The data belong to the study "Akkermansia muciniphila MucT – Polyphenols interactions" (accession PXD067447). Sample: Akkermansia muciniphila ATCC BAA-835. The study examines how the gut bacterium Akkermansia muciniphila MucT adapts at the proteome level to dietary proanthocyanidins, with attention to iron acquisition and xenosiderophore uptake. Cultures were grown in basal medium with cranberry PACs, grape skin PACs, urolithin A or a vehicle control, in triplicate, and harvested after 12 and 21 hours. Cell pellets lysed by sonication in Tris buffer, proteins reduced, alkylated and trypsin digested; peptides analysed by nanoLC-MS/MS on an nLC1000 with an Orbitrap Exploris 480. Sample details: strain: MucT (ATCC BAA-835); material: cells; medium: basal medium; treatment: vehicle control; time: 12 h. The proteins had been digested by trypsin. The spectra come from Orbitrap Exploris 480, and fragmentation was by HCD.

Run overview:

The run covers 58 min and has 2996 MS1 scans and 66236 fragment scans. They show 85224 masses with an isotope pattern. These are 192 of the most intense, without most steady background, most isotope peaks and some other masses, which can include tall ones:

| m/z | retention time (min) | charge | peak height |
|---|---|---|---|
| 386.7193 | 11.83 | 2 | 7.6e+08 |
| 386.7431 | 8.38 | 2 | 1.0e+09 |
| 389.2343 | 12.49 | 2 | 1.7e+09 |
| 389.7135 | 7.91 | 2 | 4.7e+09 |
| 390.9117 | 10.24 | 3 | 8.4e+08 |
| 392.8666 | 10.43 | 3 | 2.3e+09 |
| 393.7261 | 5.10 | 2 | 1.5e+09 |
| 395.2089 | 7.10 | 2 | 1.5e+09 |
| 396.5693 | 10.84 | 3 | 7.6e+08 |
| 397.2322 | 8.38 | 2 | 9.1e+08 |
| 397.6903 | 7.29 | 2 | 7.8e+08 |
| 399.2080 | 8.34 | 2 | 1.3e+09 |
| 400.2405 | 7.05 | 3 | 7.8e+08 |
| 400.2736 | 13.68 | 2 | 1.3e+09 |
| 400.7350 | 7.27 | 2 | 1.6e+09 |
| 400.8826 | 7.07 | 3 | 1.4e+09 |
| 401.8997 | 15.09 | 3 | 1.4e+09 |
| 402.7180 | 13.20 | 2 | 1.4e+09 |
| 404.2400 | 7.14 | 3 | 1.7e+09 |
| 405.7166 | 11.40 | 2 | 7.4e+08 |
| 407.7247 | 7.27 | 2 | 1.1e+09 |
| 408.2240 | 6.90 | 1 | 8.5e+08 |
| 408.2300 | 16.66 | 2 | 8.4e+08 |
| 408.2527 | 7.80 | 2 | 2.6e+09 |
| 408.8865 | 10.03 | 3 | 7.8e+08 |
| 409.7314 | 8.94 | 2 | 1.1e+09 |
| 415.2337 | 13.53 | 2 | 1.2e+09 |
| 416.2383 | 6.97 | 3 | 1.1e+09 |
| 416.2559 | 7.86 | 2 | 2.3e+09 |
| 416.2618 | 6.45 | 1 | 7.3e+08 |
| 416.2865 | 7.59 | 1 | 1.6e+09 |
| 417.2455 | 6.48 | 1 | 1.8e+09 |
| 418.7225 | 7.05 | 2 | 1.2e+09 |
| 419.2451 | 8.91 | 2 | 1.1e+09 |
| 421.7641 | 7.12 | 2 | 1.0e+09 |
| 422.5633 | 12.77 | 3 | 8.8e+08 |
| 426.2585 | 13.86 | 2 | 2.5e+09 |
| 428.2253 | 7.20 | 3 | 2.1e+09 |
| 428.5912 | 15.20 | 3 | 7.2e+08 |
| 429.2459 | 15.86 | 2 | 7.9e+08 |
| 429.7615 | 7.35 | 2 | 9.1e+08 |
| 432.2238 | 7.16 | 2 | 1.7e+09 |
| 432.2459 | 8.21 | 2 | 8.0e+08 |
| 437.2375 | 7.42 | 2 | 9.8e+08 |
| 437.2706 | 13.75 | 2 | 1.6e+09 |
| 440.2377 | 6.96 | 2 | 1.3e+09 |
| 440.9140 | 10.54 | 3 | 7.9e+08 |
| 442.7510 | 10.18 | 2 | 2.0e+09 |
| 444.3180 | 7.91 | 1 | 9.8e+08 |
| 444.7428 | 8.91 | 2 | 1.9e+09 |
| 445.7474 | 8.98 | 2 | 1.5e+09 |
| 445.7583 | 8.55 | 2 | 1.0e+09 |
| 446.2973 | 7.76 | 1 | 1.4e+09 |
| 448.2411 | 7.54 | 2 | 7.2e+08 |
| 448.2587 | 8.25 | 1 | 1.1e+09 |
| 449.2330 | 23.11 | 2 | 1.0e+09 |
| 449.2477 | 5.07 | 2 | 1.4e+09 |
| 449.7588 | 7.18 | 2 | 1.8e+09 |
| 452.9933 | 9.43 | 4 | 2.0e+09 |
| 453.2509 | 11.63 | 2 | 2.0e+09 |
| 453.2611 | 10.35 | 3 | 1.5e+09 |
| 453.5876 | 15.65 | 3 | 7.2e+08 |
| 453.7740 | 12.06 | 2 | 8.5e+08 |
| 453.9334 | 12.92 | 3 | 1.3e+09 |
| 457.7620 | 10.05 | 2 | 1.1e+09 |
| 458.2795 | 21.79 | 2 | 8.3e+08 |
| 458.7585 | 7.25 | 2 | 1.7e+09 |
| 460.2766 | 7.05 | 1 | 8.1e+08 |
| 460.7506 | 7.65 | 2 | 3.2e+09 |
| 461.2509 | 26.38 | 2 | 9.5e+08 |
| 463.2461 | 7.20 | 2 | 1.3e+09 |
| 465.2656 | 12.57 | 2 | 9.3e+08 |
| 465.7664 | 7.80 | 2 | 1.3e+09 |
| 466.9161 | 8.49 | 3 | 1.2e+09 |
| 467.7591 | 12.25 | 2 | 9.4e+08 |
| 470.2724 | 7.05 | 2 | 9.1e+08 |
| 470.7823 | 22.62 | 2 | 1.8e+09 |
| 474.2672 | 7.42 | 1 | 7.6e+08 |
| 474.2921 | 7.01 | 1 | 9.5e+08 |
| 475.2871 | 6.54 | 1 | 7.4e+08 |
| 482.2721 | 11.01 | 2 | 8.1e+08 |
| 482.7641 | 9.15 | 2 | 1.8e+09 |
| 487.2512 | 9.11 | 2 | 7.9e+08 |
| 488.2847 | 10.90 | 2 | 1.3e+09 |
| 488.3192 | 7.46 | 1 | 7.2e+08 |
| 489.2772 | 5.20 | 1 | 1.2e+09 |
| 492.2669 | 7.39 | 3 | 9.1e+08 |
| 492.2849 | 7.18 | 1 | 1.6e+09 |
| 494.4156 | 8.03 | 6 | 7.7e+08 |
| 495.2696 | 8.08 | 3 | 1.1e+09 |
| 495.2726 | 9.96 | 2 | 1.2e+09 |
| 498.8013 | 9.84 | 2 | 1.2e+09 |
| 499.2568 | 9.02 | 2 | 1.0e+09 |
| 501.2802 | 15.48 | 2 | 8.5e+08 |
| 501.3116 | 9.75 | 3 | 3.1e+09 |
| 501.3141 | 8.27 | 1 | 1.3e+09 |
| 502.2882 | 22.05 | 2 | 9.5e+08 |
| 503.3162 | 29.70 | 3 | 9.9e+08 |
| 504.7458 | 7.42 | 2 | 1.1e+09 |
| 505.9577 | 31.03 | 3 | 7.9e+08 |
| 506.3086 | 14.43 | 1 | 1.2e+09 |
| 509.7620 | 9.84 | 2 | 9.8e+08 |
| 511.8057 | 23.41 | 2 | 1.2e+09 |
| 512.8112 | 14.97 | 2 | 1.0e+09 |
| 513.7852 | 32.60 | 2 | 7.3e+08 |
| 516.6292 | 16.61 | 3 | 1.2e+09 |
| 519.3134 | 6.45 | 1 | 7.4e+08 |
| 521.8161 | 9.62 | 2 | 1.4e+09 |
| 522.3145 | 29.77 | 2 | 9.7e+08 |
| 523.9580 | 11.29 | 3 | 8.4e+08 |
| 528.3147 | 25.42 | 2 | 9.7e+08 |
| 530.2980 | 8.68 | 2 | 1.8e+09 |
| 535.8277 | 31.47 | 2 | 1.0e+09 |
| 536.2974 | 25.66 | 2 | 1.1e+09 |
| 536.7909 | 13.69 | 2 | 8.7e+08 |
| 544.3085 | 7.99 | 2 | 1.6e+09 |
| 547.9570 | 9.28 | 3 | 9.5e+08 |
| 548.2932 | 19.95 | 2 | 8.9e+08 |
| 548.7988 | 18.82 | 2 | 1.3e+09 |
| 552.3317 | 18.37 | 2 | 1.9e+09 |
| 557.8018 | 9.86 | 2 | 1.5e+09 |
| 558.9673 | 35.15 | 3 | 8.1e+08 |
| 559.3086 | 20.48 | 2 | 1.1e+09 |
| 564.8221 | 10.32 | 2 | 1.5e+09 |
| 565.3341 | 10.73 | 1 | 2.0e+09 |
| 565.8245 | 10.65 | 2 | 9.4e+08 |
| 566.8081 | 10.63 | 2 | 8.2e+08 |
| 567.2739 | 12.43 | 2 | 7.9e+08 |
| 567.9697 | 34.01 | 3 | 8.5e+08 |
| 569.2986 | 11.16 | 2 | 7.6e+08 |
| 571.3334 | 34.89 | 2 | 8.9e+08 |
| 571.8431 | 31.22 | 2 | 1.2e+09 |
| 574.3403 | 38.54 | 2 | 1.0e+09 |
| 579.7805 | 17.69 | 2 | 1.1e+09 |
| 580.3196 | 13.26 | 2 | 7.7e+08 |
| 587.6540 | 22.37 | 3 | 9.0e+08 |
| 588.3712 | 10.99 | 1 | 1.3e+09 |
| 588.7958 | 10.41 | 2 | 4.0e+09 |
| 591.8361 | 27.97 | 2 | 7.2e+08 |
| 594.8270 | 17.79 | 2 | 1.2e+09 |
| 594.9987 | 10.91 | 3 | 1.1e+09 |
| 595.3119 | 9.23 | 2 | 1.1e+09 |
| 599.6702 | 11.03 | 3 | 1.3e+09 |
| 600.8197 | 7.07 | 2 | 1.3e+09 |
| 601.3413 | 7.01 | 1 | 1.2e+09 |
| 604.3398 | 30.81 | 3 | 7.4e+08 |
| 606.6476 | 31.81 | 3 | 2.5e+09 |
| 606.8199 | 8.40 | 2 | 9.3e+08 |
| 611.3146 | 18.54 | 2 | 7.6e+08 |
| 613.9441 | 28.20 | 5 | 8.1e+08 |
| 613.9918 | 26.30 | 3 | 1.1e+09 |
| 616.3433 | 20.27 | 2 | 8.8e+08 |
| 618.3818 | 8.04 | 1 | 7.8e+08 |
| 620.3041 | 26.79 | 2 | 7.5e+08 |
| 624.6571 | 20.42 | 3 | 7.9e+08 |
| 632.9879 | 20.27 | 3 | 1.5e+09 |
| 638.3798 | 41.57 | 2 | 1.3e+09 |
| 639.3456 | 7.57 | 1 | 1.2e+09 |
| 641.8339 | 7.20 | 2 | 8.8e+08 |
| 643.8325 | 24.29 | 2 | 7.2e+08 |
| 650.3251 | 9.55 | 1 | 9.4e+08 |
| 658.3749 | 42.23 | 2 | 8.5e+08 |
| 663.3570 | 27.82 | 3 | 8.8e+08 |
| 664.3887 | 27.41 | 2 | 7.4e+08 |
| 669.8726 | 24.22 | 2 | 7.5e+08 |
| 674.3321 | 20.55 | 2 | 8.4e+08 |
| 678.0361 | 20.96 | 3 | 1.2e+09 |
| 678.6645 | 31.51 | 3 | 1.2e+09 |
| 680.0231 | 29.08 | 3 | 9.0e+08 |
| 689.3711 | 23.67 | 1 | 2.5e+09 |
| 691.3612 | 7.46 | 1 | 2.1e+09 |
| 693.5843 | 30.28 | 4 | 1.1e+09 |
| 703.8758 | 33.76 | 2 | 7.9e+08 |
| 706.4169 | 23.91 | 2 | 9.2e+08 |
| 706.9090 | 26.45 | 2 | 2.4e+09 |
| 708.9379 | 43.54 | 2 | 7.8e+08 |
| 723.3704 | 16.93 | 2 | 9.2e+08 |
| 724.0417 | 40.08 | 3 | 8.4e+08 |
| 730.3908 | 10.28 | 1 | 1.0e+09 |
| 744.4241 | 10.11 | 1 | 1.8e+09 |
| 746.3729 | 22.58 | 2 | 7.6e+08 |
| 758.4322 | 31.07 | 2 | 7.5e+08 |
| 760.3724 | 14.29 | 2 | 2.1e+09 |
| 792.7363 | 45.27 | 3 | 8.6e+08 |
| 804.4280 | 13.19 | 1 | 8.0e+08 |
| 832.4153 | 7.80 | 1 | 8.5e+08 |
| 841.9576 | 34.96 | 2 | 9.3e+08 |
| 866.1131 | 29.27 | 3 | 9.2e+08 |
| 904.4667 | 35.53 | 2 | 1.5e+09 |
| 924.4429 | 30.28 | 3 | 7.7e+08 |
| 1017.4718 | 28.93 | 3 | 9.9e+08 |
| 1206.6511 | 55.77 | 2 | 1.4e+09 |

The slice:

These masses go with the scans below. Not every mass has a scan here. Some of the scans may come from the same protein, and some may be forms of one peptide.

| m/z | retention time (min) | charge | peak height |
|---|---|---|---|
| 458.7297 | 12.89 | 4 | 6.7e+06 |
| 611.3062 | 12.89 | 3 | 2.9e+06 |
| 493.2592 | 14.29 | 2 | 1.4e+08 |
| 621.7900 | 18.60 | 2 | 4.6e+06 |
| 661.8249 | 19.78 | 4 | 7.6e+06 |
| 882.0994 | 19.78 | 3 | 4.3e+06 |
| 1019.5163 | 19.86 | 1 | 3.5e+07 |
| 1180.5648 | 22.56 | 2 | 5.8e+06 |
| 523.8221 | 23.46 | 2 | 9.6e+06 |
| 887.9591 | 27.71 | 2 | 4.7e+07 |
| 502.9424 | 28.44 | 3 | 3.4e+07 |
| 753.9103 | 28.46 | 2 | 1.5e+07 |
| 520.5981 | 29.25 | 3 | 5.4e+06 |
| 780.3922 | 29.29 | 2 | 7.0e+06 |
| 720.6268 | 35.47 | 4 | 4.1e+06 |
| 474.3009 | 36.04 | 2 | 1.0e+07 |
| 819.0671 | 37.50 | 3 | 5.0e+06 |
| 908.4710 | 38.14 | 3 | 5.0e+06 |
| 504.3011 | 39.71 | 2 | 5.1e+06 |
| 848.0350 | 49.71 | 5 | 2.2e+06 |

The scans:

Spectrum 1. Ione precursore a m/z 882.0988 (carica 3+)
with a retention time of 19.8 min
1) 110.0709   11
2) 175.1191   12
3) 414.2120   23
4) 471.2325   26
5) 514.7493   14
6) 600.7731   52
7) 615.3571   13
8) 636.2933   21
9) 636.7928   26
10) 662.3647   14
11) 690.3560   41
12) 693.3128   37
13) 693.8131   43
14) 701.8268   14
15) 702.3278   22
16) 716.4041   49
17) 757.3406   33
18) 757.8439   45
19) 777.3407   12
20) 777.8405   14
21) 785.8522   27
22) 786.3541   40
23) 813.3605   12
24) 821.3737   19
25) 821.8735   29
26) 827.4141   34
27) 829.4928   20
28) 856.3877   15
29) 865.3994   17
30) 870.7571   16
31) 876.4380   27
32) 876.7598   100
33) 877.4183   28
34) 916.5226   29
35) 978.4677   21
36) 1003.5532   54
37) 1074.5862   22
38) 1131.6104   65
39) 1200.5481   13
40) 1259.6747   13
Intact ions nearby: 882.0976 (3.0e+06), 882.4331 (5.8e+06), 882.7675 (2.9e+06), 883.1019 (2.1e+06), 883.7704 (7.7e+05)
Match: AGREYIHNSGDANQGASSITQQLAR (secure)
From: Glycosyl transferase family 51 (Amuc_2122, B2UPQ3)
Assigned peaks:
1131.6104 → y11
1003.5532 → y9
600.7731 → b11^2+
716.4041 → y6
757.8439 → b14^2+ M+1
693.8131 → b13^2+ M+1
690.3560 → b6
786.3541 → b15^2+ M+1
693.3128 → b13^2+
827.4141 → b7
757.3406 → b14^2+
916.5226 → y8
821.8735 → b16^2+ M+1
785.8522 → b15^2+
471.2325 → b8^2+
636.7928 → b12^2+ M+1
414.2120 → b4
1074.5862 → y10
636.2933 → b12^2+
829.4928 → y7
821.3737 → b16^2+
662.3647 → a6
777.8405 → b15-NH3^2+ M+1
514.7493 → b9^2+
1259.6747 → y12
615.3571 → y5
1200.5481 → b11
175.1191 → y1
777.3407 → b15-NH3^2+
110.0709 → immonium H

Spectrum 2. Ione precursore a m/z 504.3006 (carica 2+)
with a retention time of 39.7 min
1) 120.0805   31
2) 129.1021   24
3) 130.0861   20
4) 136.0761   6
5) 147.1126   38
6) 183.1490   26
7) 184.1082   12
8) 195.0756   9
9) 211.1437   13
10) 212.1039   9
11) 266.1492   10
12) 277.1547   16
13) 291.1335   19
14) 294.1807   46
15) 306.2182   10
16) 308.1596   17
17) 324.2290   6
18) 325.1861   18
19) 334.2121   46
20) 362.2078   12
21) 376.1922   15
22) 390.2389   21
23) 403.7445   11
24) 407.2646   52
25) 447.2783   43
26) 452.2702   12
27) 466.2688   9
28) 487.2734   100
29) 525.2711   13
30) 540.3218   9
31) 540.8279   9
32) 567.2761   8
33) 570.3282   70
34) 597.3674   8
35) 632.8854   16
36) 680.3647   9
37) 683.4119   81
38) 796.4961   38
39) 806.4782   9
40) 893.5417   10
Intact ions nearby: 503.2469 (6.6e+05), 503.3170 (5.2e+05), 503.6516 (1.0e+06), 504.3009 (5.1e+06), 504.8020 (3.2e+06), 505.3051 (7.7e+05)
Match: NPILYLFK (secure)
From: Glycosyl transferase family 2 (Amuc_2081, B2UPB9)
Assigned peaks:
683.4119 → y5
570.3282 → y4
407.2646 → y3
294.1807 → y2
447.2783 → y7^2+
147.1126 → y1
796.4961 → y6
120.0805 → immonium F
183.1490 → int. PI-CO
129.1021 → y1-H2O
390.2389 → y3-NH3
130.0861 → y1-NH3
325.1861 → b3
308.1596 → b3-NH3
277.1547 → y2-NH3
211.1437 → int. PI
184.1082 → a2
893.5417 → y7
212.1039 → b2
195.0756 → b2-NH3
324.2290 → int. PIL
136.0761 → immonium Y

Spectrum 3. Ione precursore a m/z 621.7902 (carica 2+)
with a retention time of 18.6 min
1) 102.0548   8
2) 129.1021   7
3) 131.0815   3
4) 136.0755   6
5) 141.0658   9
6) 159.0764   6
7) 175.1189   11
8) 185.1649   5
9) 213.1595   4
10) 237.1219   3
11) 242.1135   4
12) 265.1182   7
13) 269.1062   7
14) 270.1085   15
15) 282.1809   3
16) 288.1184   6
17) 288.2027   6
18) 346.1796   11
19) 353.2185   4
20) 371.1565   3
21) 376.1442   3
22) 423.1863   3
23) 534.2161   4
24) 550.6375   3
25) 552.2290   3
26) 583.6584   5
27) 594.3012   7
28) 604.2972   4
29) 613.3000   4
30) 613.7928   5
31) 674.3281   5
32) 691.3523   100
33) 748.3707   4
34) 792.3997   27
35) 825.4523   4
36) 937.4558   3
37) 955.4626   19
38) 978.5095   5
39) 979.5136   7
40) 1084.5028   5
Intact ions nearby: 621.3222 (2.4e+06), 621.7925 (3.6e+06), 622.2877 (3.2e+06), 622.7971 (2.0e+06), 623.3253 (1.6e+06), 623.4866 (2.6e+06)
Match: GTEYTPGSFQR (secure)
From: Glycosyl transferase family 2 (Amuc_2081, B2UPB9)
Assigned peaks:
691.3523 → y6
792.3997 → y7
955.4626 → y8
270.1085 → b3-H2O
175.1189 → y1
346.1796 → y6^2+
141.0658 → b2-H2O
102.0548 → immonium E
265.1182 → int. YT
594.3012 → y5
288.1184 → b3
159.0764 → b2
136.0755 → immonium Y
1084.5028 → y9
674.3281 → y6-NH3
534.2161 → b5-H2O
242.1135 → int. PGS
131.0815 → a2
237.1219 → int. YT-CO
552.2290 → b5
937.4558 → y8-H2O

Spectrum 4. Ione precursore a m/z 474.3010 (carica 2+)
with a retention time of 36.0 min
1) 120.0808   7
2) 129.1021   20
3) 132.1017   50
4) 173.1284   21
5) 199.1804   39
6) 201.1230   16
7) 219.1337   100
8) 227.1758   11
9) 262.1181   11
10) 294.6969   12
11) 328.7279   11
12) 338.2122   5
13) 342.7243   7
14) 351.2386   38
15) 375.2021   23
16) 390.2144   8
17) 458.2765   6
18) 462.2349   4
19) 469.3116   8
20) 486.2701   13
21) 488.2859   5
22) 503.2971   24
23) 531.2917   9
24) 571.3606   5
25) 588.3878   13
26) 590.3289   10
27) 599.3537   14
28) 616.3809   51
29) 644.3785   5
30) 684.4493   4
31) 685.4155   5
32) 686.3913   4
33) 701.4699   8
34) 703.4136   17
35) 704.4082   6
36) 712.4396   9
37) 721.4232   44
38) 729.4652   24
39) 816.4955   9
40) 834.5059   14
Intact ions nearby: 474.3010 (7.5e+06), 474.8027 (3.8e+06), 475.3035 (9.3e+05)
Match: LLKNFISL (secure)
From: Imidazole glycerol phosphate synthase subunit HisH (hisH, B2UL24)
Assigned peaks:
219.1337 → y2
616.3809 → b5
132.1017 → y1
721.4232 → y6
199.1804 → a2
729.4652 → b6
503.2971 → int. LKNF
375.2021 → int. NFI
703.4136 → y6-H2O
201.1230 → y2-H2O
834.5059 → y7
599.3537 → b5-NH3
588.3878 → a5
262.1181 → int. NF
227.1758 → b2
816.4955 → b7
712.4396 → b6-NH3
469.3116 → b4
701.4699 → a6
390.2144 → int. KNF
120.0808 → immonium F
462.2349 → int. NFIS

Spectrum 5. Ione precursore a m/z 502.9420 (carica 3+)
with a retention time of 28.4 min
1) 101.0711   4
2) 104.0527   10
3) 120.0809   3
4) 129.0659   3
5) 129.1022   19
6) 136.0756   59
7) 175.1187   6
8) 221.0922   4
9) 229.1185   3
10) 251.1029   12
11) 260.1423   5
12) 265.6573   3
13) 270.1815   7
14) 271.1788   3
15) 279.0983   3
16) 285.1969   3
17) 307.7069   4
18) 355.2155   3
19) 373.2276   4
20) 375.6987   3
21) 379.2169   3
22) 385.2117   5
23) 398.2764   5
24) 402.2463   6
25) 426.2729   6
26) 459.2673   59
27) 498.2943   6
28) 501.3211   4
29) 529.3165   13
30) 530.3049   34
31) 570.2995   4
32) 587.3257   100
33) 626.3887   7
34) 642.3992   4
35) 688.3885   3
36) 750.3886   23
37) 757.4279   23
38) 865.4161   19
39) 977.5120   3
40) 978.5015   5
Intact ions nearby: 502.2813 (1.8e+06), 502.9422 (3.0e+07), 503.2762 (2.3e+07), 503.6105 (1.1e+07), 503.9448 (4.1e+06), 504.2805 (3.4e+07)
Match: MKLGVIDYGAGNLR (secure)
From: Imidazole glycerol phosphate synthase subunit HisH (hisH, B2UL24)
Assigned peaks:
587.3257 → y6
459.2673 → y4
136.0756 → immonium Y
530.3049 → y5
757.4279 → b7
750.3886 → y7
865.4161 → y8
529.3165 → b5
251.1029 → int. DY-CO
104.0527 → immonium M
270.1815 → int. LGV
175.1187 → y1
402.2463 → y3
260.1423 → b2
398.2764 → int. KLGV
978.5015 → y9
221.0922 → int. YG
642.3992 → b6
101.0711 → int. GA-CO
570.2995 → y6-NH3
501.3211 → a5
373.2276 → b3
379.2169 → b7^2+
279.0983 → int. DY
229.1185 → int. ID
688.3885 → y13^2+
265.6573 → y5^2+
375.6987 → y7^2+
271.1788 → y2-NH3
977.5120 → b9
355.2155 → b3-H2O
129.0659 → int. GA

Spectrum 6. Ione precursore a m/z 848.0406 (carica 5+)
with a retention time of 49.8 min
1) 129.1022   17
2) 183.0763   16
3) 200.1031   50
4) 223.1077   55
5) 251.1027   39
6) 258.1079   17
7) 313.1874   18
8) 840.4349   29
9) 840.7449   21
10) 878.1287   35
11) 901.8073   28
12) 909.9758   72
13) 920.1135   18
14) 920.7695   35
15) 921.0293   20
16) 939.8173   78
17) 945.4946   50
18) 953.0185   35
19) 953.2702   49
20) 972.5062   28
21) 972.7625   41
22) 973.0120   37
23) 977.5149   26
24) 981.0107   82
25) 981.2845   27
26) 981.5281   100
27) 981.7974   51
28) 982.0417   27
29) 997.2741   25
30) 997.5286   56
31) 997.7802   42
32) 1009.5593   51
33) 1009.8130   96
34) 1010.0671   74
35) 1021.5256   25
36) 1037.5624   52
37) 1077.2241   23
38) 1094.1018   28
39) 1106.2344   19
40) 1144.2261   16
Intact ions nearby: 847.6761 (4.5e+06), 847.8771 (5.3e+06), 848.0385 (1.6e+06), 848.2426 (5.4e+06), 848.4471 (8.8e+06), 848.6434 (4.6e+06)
Match: SYVTLDKISPAMINALIAQEDSRFREHPGYDFLGILR (uncertain)
From: Glycosyl transferase family 51 (Amuc_2122, B2UPQ3), if the peptide is right
Assigned peaks:
939.8173 → y24^3+
223.1077 → a2
251.1027 → b2
973.0120 → y16-H2O^2+
878.1287 → y22^3+
840.4349 → y21^3+
901.8073 → y23^3+
977.5149 → y25^3+
1077.2241 → y28^3+
1106.2344 → y29^3+
313.1874 → int. IAQ

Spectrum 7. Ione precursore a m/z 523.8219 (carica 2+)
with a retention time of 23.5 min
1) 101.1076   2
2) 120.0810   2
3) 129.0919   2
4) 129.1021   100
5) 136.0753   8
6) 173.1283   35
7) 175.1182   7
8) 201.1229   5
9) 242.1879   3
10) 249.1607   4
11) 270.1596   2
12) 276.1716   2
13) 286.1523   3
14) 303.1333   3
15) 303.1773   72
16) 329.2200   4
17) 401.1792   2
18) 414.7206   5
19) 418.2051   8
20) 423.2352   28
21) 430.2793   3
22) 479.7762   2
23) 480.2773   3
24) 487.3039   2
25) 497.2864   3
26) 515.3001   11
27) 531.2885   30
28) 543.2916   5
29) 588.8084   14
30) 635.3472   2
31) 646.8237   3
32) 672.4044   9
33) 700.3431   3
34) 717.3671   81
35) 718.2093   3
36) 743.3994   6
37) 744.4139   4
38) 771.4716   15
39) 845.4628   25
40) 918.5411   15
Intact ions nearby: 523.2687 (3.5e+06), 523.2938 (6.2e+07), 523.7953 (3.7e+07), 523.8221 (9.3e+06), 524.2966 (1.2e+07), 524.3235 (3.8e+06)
Match: KFVEIALAR (probable)
From: Glycosyl transferase family 51 (Amuc_2122, B2UPQ3)
Assigned peaks:
771.4716 → y7
918.5411 → y8
672.4044 → y6
175.1182 → y1
430.2793 → y4
101.1076 → a1
120.0810 → immonium F
276.1716 → b2
Probably co-isolated: SLKWLDQR (2+, m/z 523.29): b2 201.1229, y2 303.1773, b3 329.2200, y3 418.2051, b4 515.3001, y4 531.2885, y5 717.3671, y6 845.4628

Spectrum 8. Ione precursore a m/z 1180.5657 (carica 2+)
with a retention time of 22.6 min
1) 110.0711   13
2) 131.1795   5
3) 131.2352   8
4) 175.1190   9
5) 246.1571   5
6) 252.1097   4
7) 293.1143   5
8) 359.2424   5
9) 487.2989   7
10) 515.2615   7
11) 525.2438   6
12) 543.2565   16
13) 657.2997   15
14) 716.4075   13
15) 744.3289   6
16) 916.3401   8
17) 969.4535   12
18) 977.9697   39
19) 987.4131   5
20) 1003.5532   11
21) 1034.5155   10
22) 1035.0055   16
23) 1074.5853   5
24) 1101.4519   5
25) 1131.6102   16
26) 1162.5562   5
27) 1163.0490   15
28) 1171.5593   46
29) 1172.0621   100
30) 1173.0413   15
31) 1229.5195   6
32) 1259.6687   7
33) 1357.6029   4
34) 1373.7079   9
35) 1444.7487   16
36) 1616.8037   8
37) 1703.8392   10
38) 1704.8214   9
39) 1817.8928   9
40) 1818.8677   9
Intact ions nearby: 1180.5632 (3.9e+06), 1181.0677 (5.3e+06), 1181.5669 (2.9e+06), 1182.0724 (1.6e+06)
Match: EYIHNSGDANQGASSITQQLAR (uncertain); EYLHNSGDANQGASSITQQLAR (uncertain)
Leucine and isoleucine cannot be told apart here.
From: Glycosyl transferase family 51 (Amuc_2122, B2UPQ3)
Assigned peaks (first sequence):
1172.0621 → parent-NH3^2+
1171.5593 → parent-H2O^2+
977.9697 → y19^2+
1131.6102 → y11
543.2565 → b4
1444.7487 → y14
657.2997 → b5
716.4075 → y6
110.0711 → immonium H
969.4535 → y19-NH3^2+
1003.5532 → y9
1703.8392 → y17
1034.5155 → y20^2+
1373.7079 → y13
175.1190 → y1
1817.8928 → y18
1616.8037 → y16
1259.6687 → y12
487.2989 → y4
515.2615 → a4
744.3289 → b6
1229.5195 → b11
525.2438 → b4-H2O
1074.5853 → y10
987.4131 → b9
246.1571 → y2
359.2424 → y3
293.1143 → b2
1101.4519 → b10
252.1097 → int. HN
1357.6029 → b13

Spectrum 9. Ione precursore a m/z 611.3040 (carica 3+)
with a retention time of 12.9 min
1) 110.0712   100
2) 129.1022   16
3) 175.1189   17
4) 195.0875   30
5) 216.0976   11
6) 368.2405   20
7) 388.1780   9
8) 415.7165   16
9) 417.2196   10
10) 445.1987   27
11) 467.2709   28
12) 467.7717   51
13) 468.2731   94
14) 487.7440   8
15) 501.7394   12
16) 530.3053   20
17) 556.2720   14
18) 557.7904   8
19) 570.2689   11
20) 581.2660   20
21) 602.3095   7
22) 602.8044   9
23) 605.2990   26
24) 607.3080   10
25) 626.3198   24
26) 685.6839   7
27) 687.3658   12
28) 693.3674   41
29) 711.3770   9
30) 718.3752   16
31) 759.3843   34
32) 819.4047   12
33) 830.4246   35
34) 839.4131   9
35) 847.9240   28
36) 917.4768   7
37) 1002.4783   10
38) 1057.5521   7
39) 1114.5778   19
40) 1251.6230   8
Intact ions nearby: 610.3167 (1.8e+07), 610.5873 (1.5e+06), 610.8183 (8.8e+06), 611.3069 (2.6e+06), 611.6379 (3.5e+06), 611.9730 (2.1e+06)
Match: HGTDAVHGNLHYINGAR (secure)
From: Glycosyl transferase family 2 (Amuc_2081, B2UPB9)
Assigned peaks:
110.0712 → immonium H
693.3674 → y6
830.4246 → y7
195.0875 → b2
847.9240 → y16^2+
445.1987 → b9^2+
605.2990 → parent-H2O^3+
626.3198 → y11^2+
581.2660 → b6
530.3053 → y5
1114.5778 → y10
175.1189 → y1
415.7165 → y7^2+
501.7394 → b10^2+
819.4047 → y15^2+
570.2689 → b11^2+
1002.4783 → b10
417.2196 → y4
388.1780 → b8^2+
839.4131 → y16-NH3^2+
711.3770 → y13^2+
557.7904 → y10^2+
1251.6230 → y11
1057.5521 → y9

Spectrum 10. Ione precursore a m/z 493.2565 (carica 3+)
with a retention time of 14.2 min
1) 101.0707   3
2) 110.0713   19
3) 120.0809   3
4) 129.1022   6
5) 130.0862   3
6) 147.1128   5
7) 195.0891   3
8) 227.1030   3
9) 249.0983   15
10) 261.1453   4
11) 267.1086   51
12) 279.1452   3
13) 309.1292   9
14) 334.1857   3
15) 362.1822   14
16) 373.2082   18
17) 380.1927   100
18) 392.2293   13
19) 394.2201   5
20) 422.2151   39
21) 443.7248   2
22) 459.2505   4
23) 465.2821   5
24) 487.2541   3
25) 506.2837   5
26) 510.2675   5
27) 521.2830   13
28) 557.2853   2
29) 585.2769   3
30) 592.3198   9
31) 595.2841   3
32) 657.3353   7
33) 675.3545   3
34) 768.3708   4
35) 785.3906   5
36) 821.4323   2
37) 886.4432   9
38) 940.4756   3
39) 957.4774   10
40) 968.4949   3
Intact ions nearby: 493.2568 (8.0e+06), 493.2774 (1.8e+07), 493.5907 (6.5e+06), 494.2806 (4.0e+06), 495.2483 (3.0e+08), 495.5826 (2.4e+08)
Match: HGNLVATQFHPEK (secure)
From: Imidazole glycerol phosphate synthase subunit HisH (hisH, B2UL24)
Assigned peaks:
422.2151 → b4
110.0713 → immonium H
373.2082 → y3
521.2830 → b5
957.4774 → y8
309.1292 → b3
592.3198 → b6
886.4432 → y7
657.3353 → y5
129.1022 → y1-H2O
394.2201 → a4
147.1128 → y1
785.3906 → y6
510.2675 → y4
768.3708 → y6-NH3
261.1453 → b5^2+
195.0891 → b2
130.0862 → y1-NH3
487.2541 → parent-H2O^3+
675.3545 → b7-H2O
120.0809 → immonium F
968.4949 → b9
101.0707 → immonium Q
227.1030 → int. PE
443.7248 → y7^2+
821.4323 → b8

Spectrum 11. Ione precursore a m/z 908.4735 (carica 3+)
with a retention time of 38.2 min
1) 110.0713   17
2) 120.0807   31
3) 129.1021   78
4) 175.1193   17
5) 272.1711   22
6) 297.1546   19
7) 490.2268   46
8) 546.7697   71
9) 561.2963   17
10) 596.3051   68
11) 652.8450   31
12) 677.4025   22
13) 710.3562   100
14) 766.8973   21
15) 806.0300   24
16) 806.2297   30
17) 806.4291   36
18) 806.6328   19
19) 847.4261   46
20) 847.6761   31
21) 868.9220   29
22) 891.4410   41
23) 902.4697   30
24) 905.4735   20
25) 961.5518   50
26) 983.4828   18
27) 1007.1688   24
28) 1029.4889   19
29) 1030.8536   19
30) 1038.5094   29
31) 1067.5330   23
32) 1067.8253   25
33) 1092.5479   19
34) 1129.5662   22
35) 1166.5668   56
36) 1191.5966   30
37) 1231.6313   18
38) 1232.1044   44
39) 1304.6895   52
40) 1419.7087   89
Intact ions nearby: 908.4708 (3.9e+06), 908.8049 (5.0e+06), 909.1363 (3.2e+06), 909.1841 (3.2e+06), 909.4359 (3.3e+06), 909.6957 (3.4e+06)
Match: TPEDAAGVTHLVLPGVGAFGDCAEKLR (probable)
From: Imidazole glycerol phosphate synthase subunit HisH (hisH, B2UL24)
Assigned peaks:
710.3562 → y14^2+
1419.7087 → y14
546.7697 → b11^2+
596.3051 → b12^2+
1166.5668 → y11
1304.6895 → b13
490.2268 → b10^2+
891.4410 → y8
120.0807 → immonium F
652.8450 → b13^2+
1191.5966 → b12
902.4697 → parent-H2O^3+
1038.5094 → y9
766.8973 → y15^2+
1092.5479 → b11
175.1193 → y1
110.0713 → immonium H

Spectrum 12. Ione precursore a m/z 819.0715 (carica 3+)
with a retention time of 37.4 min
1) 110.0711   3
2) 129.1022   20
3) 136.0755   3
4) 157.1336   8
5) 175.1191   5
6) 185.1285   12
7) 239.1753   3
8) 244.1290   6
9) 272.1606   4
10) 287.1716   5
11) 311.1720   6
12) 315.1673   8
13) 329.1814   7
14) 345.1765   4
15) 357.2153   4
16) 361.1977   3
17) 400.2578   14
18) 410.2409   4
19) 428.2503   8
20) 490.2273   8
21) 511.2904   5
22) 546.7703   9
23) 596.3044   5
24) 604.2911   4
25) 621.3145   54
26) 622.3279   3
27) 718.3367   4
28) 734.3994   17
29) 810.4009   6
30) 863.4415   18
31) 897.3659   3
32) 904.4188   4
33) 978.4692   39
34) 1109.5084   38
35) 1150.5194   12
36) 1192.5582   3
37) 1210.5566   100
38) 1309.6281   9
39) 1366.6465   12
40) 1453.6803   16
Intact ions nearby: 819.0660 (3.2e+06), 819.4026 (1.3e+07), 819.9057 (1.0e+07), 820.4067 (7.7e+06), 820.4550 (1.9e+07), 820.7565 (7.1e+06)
Match: TPEDAAGVTHLVLPGVGAFGDCAEK as its M+1 isotope (uncertain); WFAESGAPFVMEVTRRTEADR (outside chance)
More than one sequence is compatible with the scan.
From: Imidazole glycerol phosphate synthase subunit HisH (hisH, B2UL24), if the peptide is right
Assigned peaks (first sequence):
129.1022 → y1-H2O
1150.5194 → y12
546.7703 → b11^2+
490.2273 → b10^2+
329.1814 → y3-H2O
596.3044 → b12^2+
110.0711 → immonium H

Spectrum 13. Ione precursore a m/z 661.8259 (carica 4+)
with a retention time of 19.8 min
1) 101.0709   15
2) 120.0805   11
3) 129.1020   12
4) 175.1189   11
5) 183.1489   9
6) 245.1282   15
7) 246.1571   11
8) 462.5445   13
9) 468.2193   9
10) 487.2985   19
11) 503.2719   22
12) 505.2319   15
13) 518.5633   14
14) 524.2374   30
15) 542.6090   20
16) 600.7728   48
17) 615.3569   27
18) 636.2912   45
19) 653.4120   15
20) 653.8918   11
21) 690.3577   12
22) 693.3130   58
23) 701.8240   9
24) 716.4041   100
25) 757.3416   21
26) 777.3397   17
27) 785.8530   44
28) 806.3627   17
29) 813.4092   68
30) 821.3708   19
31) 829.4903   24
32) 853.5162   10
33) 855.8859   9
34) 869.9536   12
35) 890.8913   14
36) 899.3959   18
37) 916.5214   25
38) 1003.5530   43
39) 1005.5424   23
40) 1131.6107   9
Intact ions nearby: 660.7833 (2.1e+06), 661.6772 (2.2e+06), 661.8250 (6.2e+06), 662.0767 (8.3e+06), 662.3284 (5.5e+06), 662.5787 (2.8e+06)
Same neutral mass as scan 1, in a different charge state and at about the same time. Shared peaks include scan 1's b16^2+, y1, y5, y6, y7, y8, y9 and y11.
Match: AGREYIHNSGDANQGASSITQQLAR (secure)
From: Glycosyl transferase family 51 (Amuc_2122, B2UPQ3)
Assigned peaks:
716.4041 → y6
693.3130 → b13^2+
600.7728 → b11^2+
636.2912 → b12^2+
785.8530 → b15^2+
1003.5530 → y9
524.2374 → b15^3+
615.3569 → y5
916.5214 → y8
829.4903 → y7
757.3416 → b14^2+
821.3708 → b16^2+
487.2985 → y4
899.3959 → b18-H2O^2+
777.3397 → b15-NH3^2+
505.2319 → b14^3+
101.0709 → a2
462.5445 → b13^3+
690.3577 → b6
175.1189 → y1
246.1571 → y2
855.8859 → b17-H2O^2+
1131.6107 → y11

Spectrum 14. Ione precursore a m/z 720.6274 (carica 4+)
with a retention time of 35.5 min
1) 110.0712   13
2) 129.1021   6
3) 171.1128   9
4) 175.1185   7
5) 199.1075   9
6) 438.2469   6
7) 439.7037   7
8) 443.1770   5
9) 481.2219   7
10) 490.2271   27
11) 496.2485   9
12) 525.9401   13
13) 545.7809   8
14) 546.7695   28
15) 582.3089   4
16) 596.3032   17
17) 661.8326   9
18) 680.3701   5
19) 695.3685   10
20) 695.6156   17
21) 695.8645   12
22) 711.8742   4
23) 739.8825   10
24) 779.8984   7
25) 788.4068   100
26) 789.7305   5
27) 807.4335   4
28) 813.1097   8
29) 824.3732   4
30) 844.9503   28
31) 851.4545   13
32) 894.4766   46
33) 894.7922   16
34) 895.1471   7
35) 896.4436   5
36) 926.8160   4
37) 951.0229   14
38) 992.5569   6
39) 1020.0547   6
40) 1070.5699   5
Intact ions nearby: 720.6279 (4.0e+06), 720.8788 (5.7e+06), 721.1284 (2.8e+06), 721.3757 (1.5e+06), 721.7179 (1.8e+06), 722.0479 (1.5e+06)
Compared with scan 11, this peptide measures about 156.08 Da heavier. Recurring here: scan 11's b10^2+, b11^2+, b12^2+ and y1. Shifted by that mass, divided by the ion's charge: scan 11's y14^2+ to 788.4068 (y15^2+ here), y15^2+ to 844.9503 (y16^2+ here).
Match: TPEDAAGVTHLVLPGVGAFGDCAEKLRR (probable)
From: Imidazole glycerol phosphate synthase subunit HisH (hisH, B2UL24)
Assigned peaks:
788.4068 → y15^2+
894.4766 → y17^2+
844.9503 → y16^2+
546.7695 → b11^2+
490.2271 → b10^2+
695.6156 → y27^4+ M+1
596.3032 → b12^2+
951.0229 → y18^2+
525.9401 → y15^3+
851.4545 → y25^3+
110.0712 → immonium H
695.8645 → y27^4+ M+2
695.3685 → y27^4+
739.8825 → y14^2+
199.1075 → b2
661.8326 → y12^2+
171.1128 → a2
813.1097 → y24^3+
481.2219 → b10-H2O^2+
779.8984 → y15-NH3^2+
175.1185 → y1
438.2469 → y7^2+
443.1770 → b4
824.3732 → b9-H2O
926.8160 → y27^3+

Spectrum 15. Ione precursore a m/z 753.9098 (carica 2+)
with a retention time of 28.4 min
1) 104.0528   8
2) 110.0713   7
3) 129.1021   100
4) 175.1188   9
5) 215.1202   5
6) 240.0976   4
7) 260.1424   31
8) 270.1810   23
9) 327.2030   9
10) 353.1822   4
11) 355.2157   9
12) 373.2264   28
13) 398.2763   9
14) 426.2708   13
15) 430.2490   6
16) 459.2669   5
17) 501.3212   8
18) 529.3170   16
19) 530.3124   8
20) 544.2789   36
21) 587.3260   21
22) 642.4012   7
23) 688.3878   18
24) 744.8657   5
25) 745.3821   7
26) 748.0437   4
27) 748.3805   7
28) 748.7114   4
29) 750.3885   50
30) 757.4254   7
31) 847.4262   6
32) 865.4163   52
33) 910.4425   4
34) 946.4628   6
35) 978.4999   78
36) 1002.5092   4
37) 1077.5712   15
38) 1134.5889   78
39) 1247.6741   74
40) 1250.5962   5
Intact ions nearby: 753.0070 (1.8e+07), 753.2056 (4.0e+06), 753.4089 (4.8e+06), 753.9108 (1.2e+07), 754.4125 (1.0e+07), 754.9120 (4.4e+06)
Same neutral mass as scan 5, in a different charge state and at about the same time. Shared peaks include that scan's b7, y1, y4, y6, y7, y8, y9 and y13^2+.
Match: MKLGVIDYGAGNLR (secure)
From: Imidazole glycerol phosphate synthase subunit HisH (hisH, B2UL24)
Assigned peaks:
978.4999 → y9
1134.5889 → y11
1247.6741 → y12
865.4163 → y8
750.3885 → y7
544.2789 → b11-H2O^2+
260.1424 → b2
373.2264 → b3
270.1810 → int. LGV
587.3260 → y6
688.3878 → y13^2+
529.3170 → b5
1077.5712 → y10
398.2763 → int. KLGV
355.2157 → b3-H2O
175.1188 → y1
501.3212 → a5
104.0528 → immonium M
642.4012 → b6
757.4254 → b7
430.2490 → b4
459.2669 → y4

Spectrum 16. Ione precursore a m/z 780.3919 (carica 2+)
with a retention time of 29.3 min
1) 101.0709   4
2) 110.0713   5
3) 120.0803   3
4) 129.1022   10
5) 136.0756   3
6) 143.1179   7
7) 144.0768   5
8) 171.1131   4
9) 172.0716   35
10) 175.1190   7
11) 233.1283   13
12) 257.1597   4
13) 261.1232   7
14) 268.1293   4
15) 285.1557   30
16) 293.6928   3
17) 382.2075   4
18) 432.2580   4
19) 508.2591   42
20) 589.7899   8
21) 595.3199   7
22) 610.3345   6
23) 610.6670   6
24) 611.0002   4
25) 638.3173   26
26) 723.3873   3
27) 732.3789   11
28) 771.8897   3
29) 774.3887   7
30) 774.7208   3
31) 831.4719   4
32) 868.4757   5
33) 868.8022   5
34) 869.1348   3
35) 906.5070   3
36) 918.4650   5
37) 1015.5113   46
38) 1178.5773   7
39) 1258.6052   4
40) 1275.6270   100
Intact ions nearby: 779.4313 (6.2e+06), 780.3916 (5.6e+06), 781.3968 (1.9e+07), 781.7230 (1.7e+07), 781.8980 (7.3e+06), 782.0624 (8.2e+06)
Match: NGIPYPWHYGVTR (secure)
From: Glycosyl transferase family 2 (Amuc_2081, B2UPB9)
Assigned peaks:
1275.6270 → y10
1015.5113 → y8
508.2591 → y8^2+
172.0716 → b2
285.1557 → b3
638.3173 → y10^2+
233.1283 → int. PY-CO
732.3789 → y6
589.7899 → y9^2+
143.1179 → int. GI-CO
595.3199 → y5
175.1190 → y1
1178.5773 → y9
261.1232 → int. PY
918.4650 → y7
110.0713 → immonium H
144.0768 → a2
268.1293 → b3-NH3
257.1597 → a3
432.2580 → y4
171.1131 → int. GI
1258.6052 → y10-NH3
382.2075 → b4
136.0756 → immonium Y

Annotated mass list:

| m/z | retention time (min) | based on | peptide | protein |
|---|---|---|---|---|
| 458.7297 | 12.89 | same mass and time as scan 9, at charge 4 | HGTDAVHGNLHYINGAR | Glycosyl transferase family 2 (B2UPB9) |
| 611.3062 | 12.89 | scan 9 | HGTDAVHGNLHYINGAR | Glycosyl transferase family 2 (B2UPB9) |
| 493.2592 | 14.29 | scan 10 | HGNLVATQFHPEK | hisH |
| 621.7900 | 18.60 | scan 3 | GTEYTPGSFQR | Glycosyl transferase family 2 (B2UPB9) |
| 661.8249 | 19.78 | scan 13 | AGREYIHNSGDANQGASSITQQLAR | Glycosyl transferase family 51 (B2UPQ3) |
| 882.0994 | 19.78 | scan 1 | AGREYIHNSGDANQGASSITQQLAR | Glycosyl transferase family 51 (B2UPQ3) |
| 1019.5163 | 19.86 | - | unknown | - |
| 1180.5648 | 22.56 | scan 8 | EYIHNSGDANQGASSITQQLAR (I or L uncertain) | Glycosyl transferase family 51 (B2UPQ3) |
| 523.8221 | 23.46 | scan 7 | KFVEIALAR | Glycosyl transferase family 51 (B2UPQ3) |
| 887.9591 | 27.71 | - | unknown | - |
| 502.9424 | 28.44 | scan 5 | MKLGVIDYGAGNLR | hisH |
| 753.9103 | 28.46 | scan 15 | MKLGVIDYGAGNLR | hisH |
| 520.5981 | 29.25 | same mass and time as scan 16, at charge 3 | NGIPYPWHYGVTR | Glycosyl transferase family 2 (B2UPB9) |
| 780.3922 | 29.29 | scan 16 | NGIPYPWHYGVTR | Glycosyl transferase family 2 (B2UPB9) |
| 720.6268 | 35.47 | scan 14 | TPEDAAGVTHLVLPGVGAFGDCAEKLRR | hisH |
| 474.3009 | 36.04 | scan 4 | LLKNFISL | hisH |
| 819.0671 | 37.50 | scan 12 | TPEDAAGVTHLVLPGVGAFGDCAEK as its M+1 isotope (uncertain) | hisH, if the peptide is right |
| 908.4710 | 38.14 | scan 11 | TPEDAAGVTHLVLPGVGAFGDCAEKLR | hisH |
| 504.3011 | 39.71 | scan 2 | NPILYLFK | Glycosyl transferase family 2 (B2UPB9) |
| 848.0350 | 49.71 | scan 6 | SYVTLDKISPAMINALIAQEDSRFREHPGYDFLGILR (uncertain) | Glycosyl transferase family 51 (B2UPQ3), if the peptide is right |

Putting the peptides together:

- Scans 1, 7, 8 and 13: 3 peptides of Glycosyl transferase family 51 (Amuc_2122, B2UPQ3). These scans cover residues 125-149 and 169-177 of its 829 residues. Scan 6 may belong here too.
- Scans 2, 3, 9 and 16: 4 peptides of Glycosyl transferase family 2 (Amuc_2081, B2UPB9). These scans cover residues 110-126, 134-144, 227-239 and 249-256 of its 258 residues.
- Scans 4, 5, 10, 11, 14 and 15: 5 peptides of Imidazole glycerol phosphate synthase subunit HisH (hisH, B2UL24). These scans cover residues 1-14, 32-59, 175-187 and 195-202 of its 202 residues. Scan 12 may belong here too.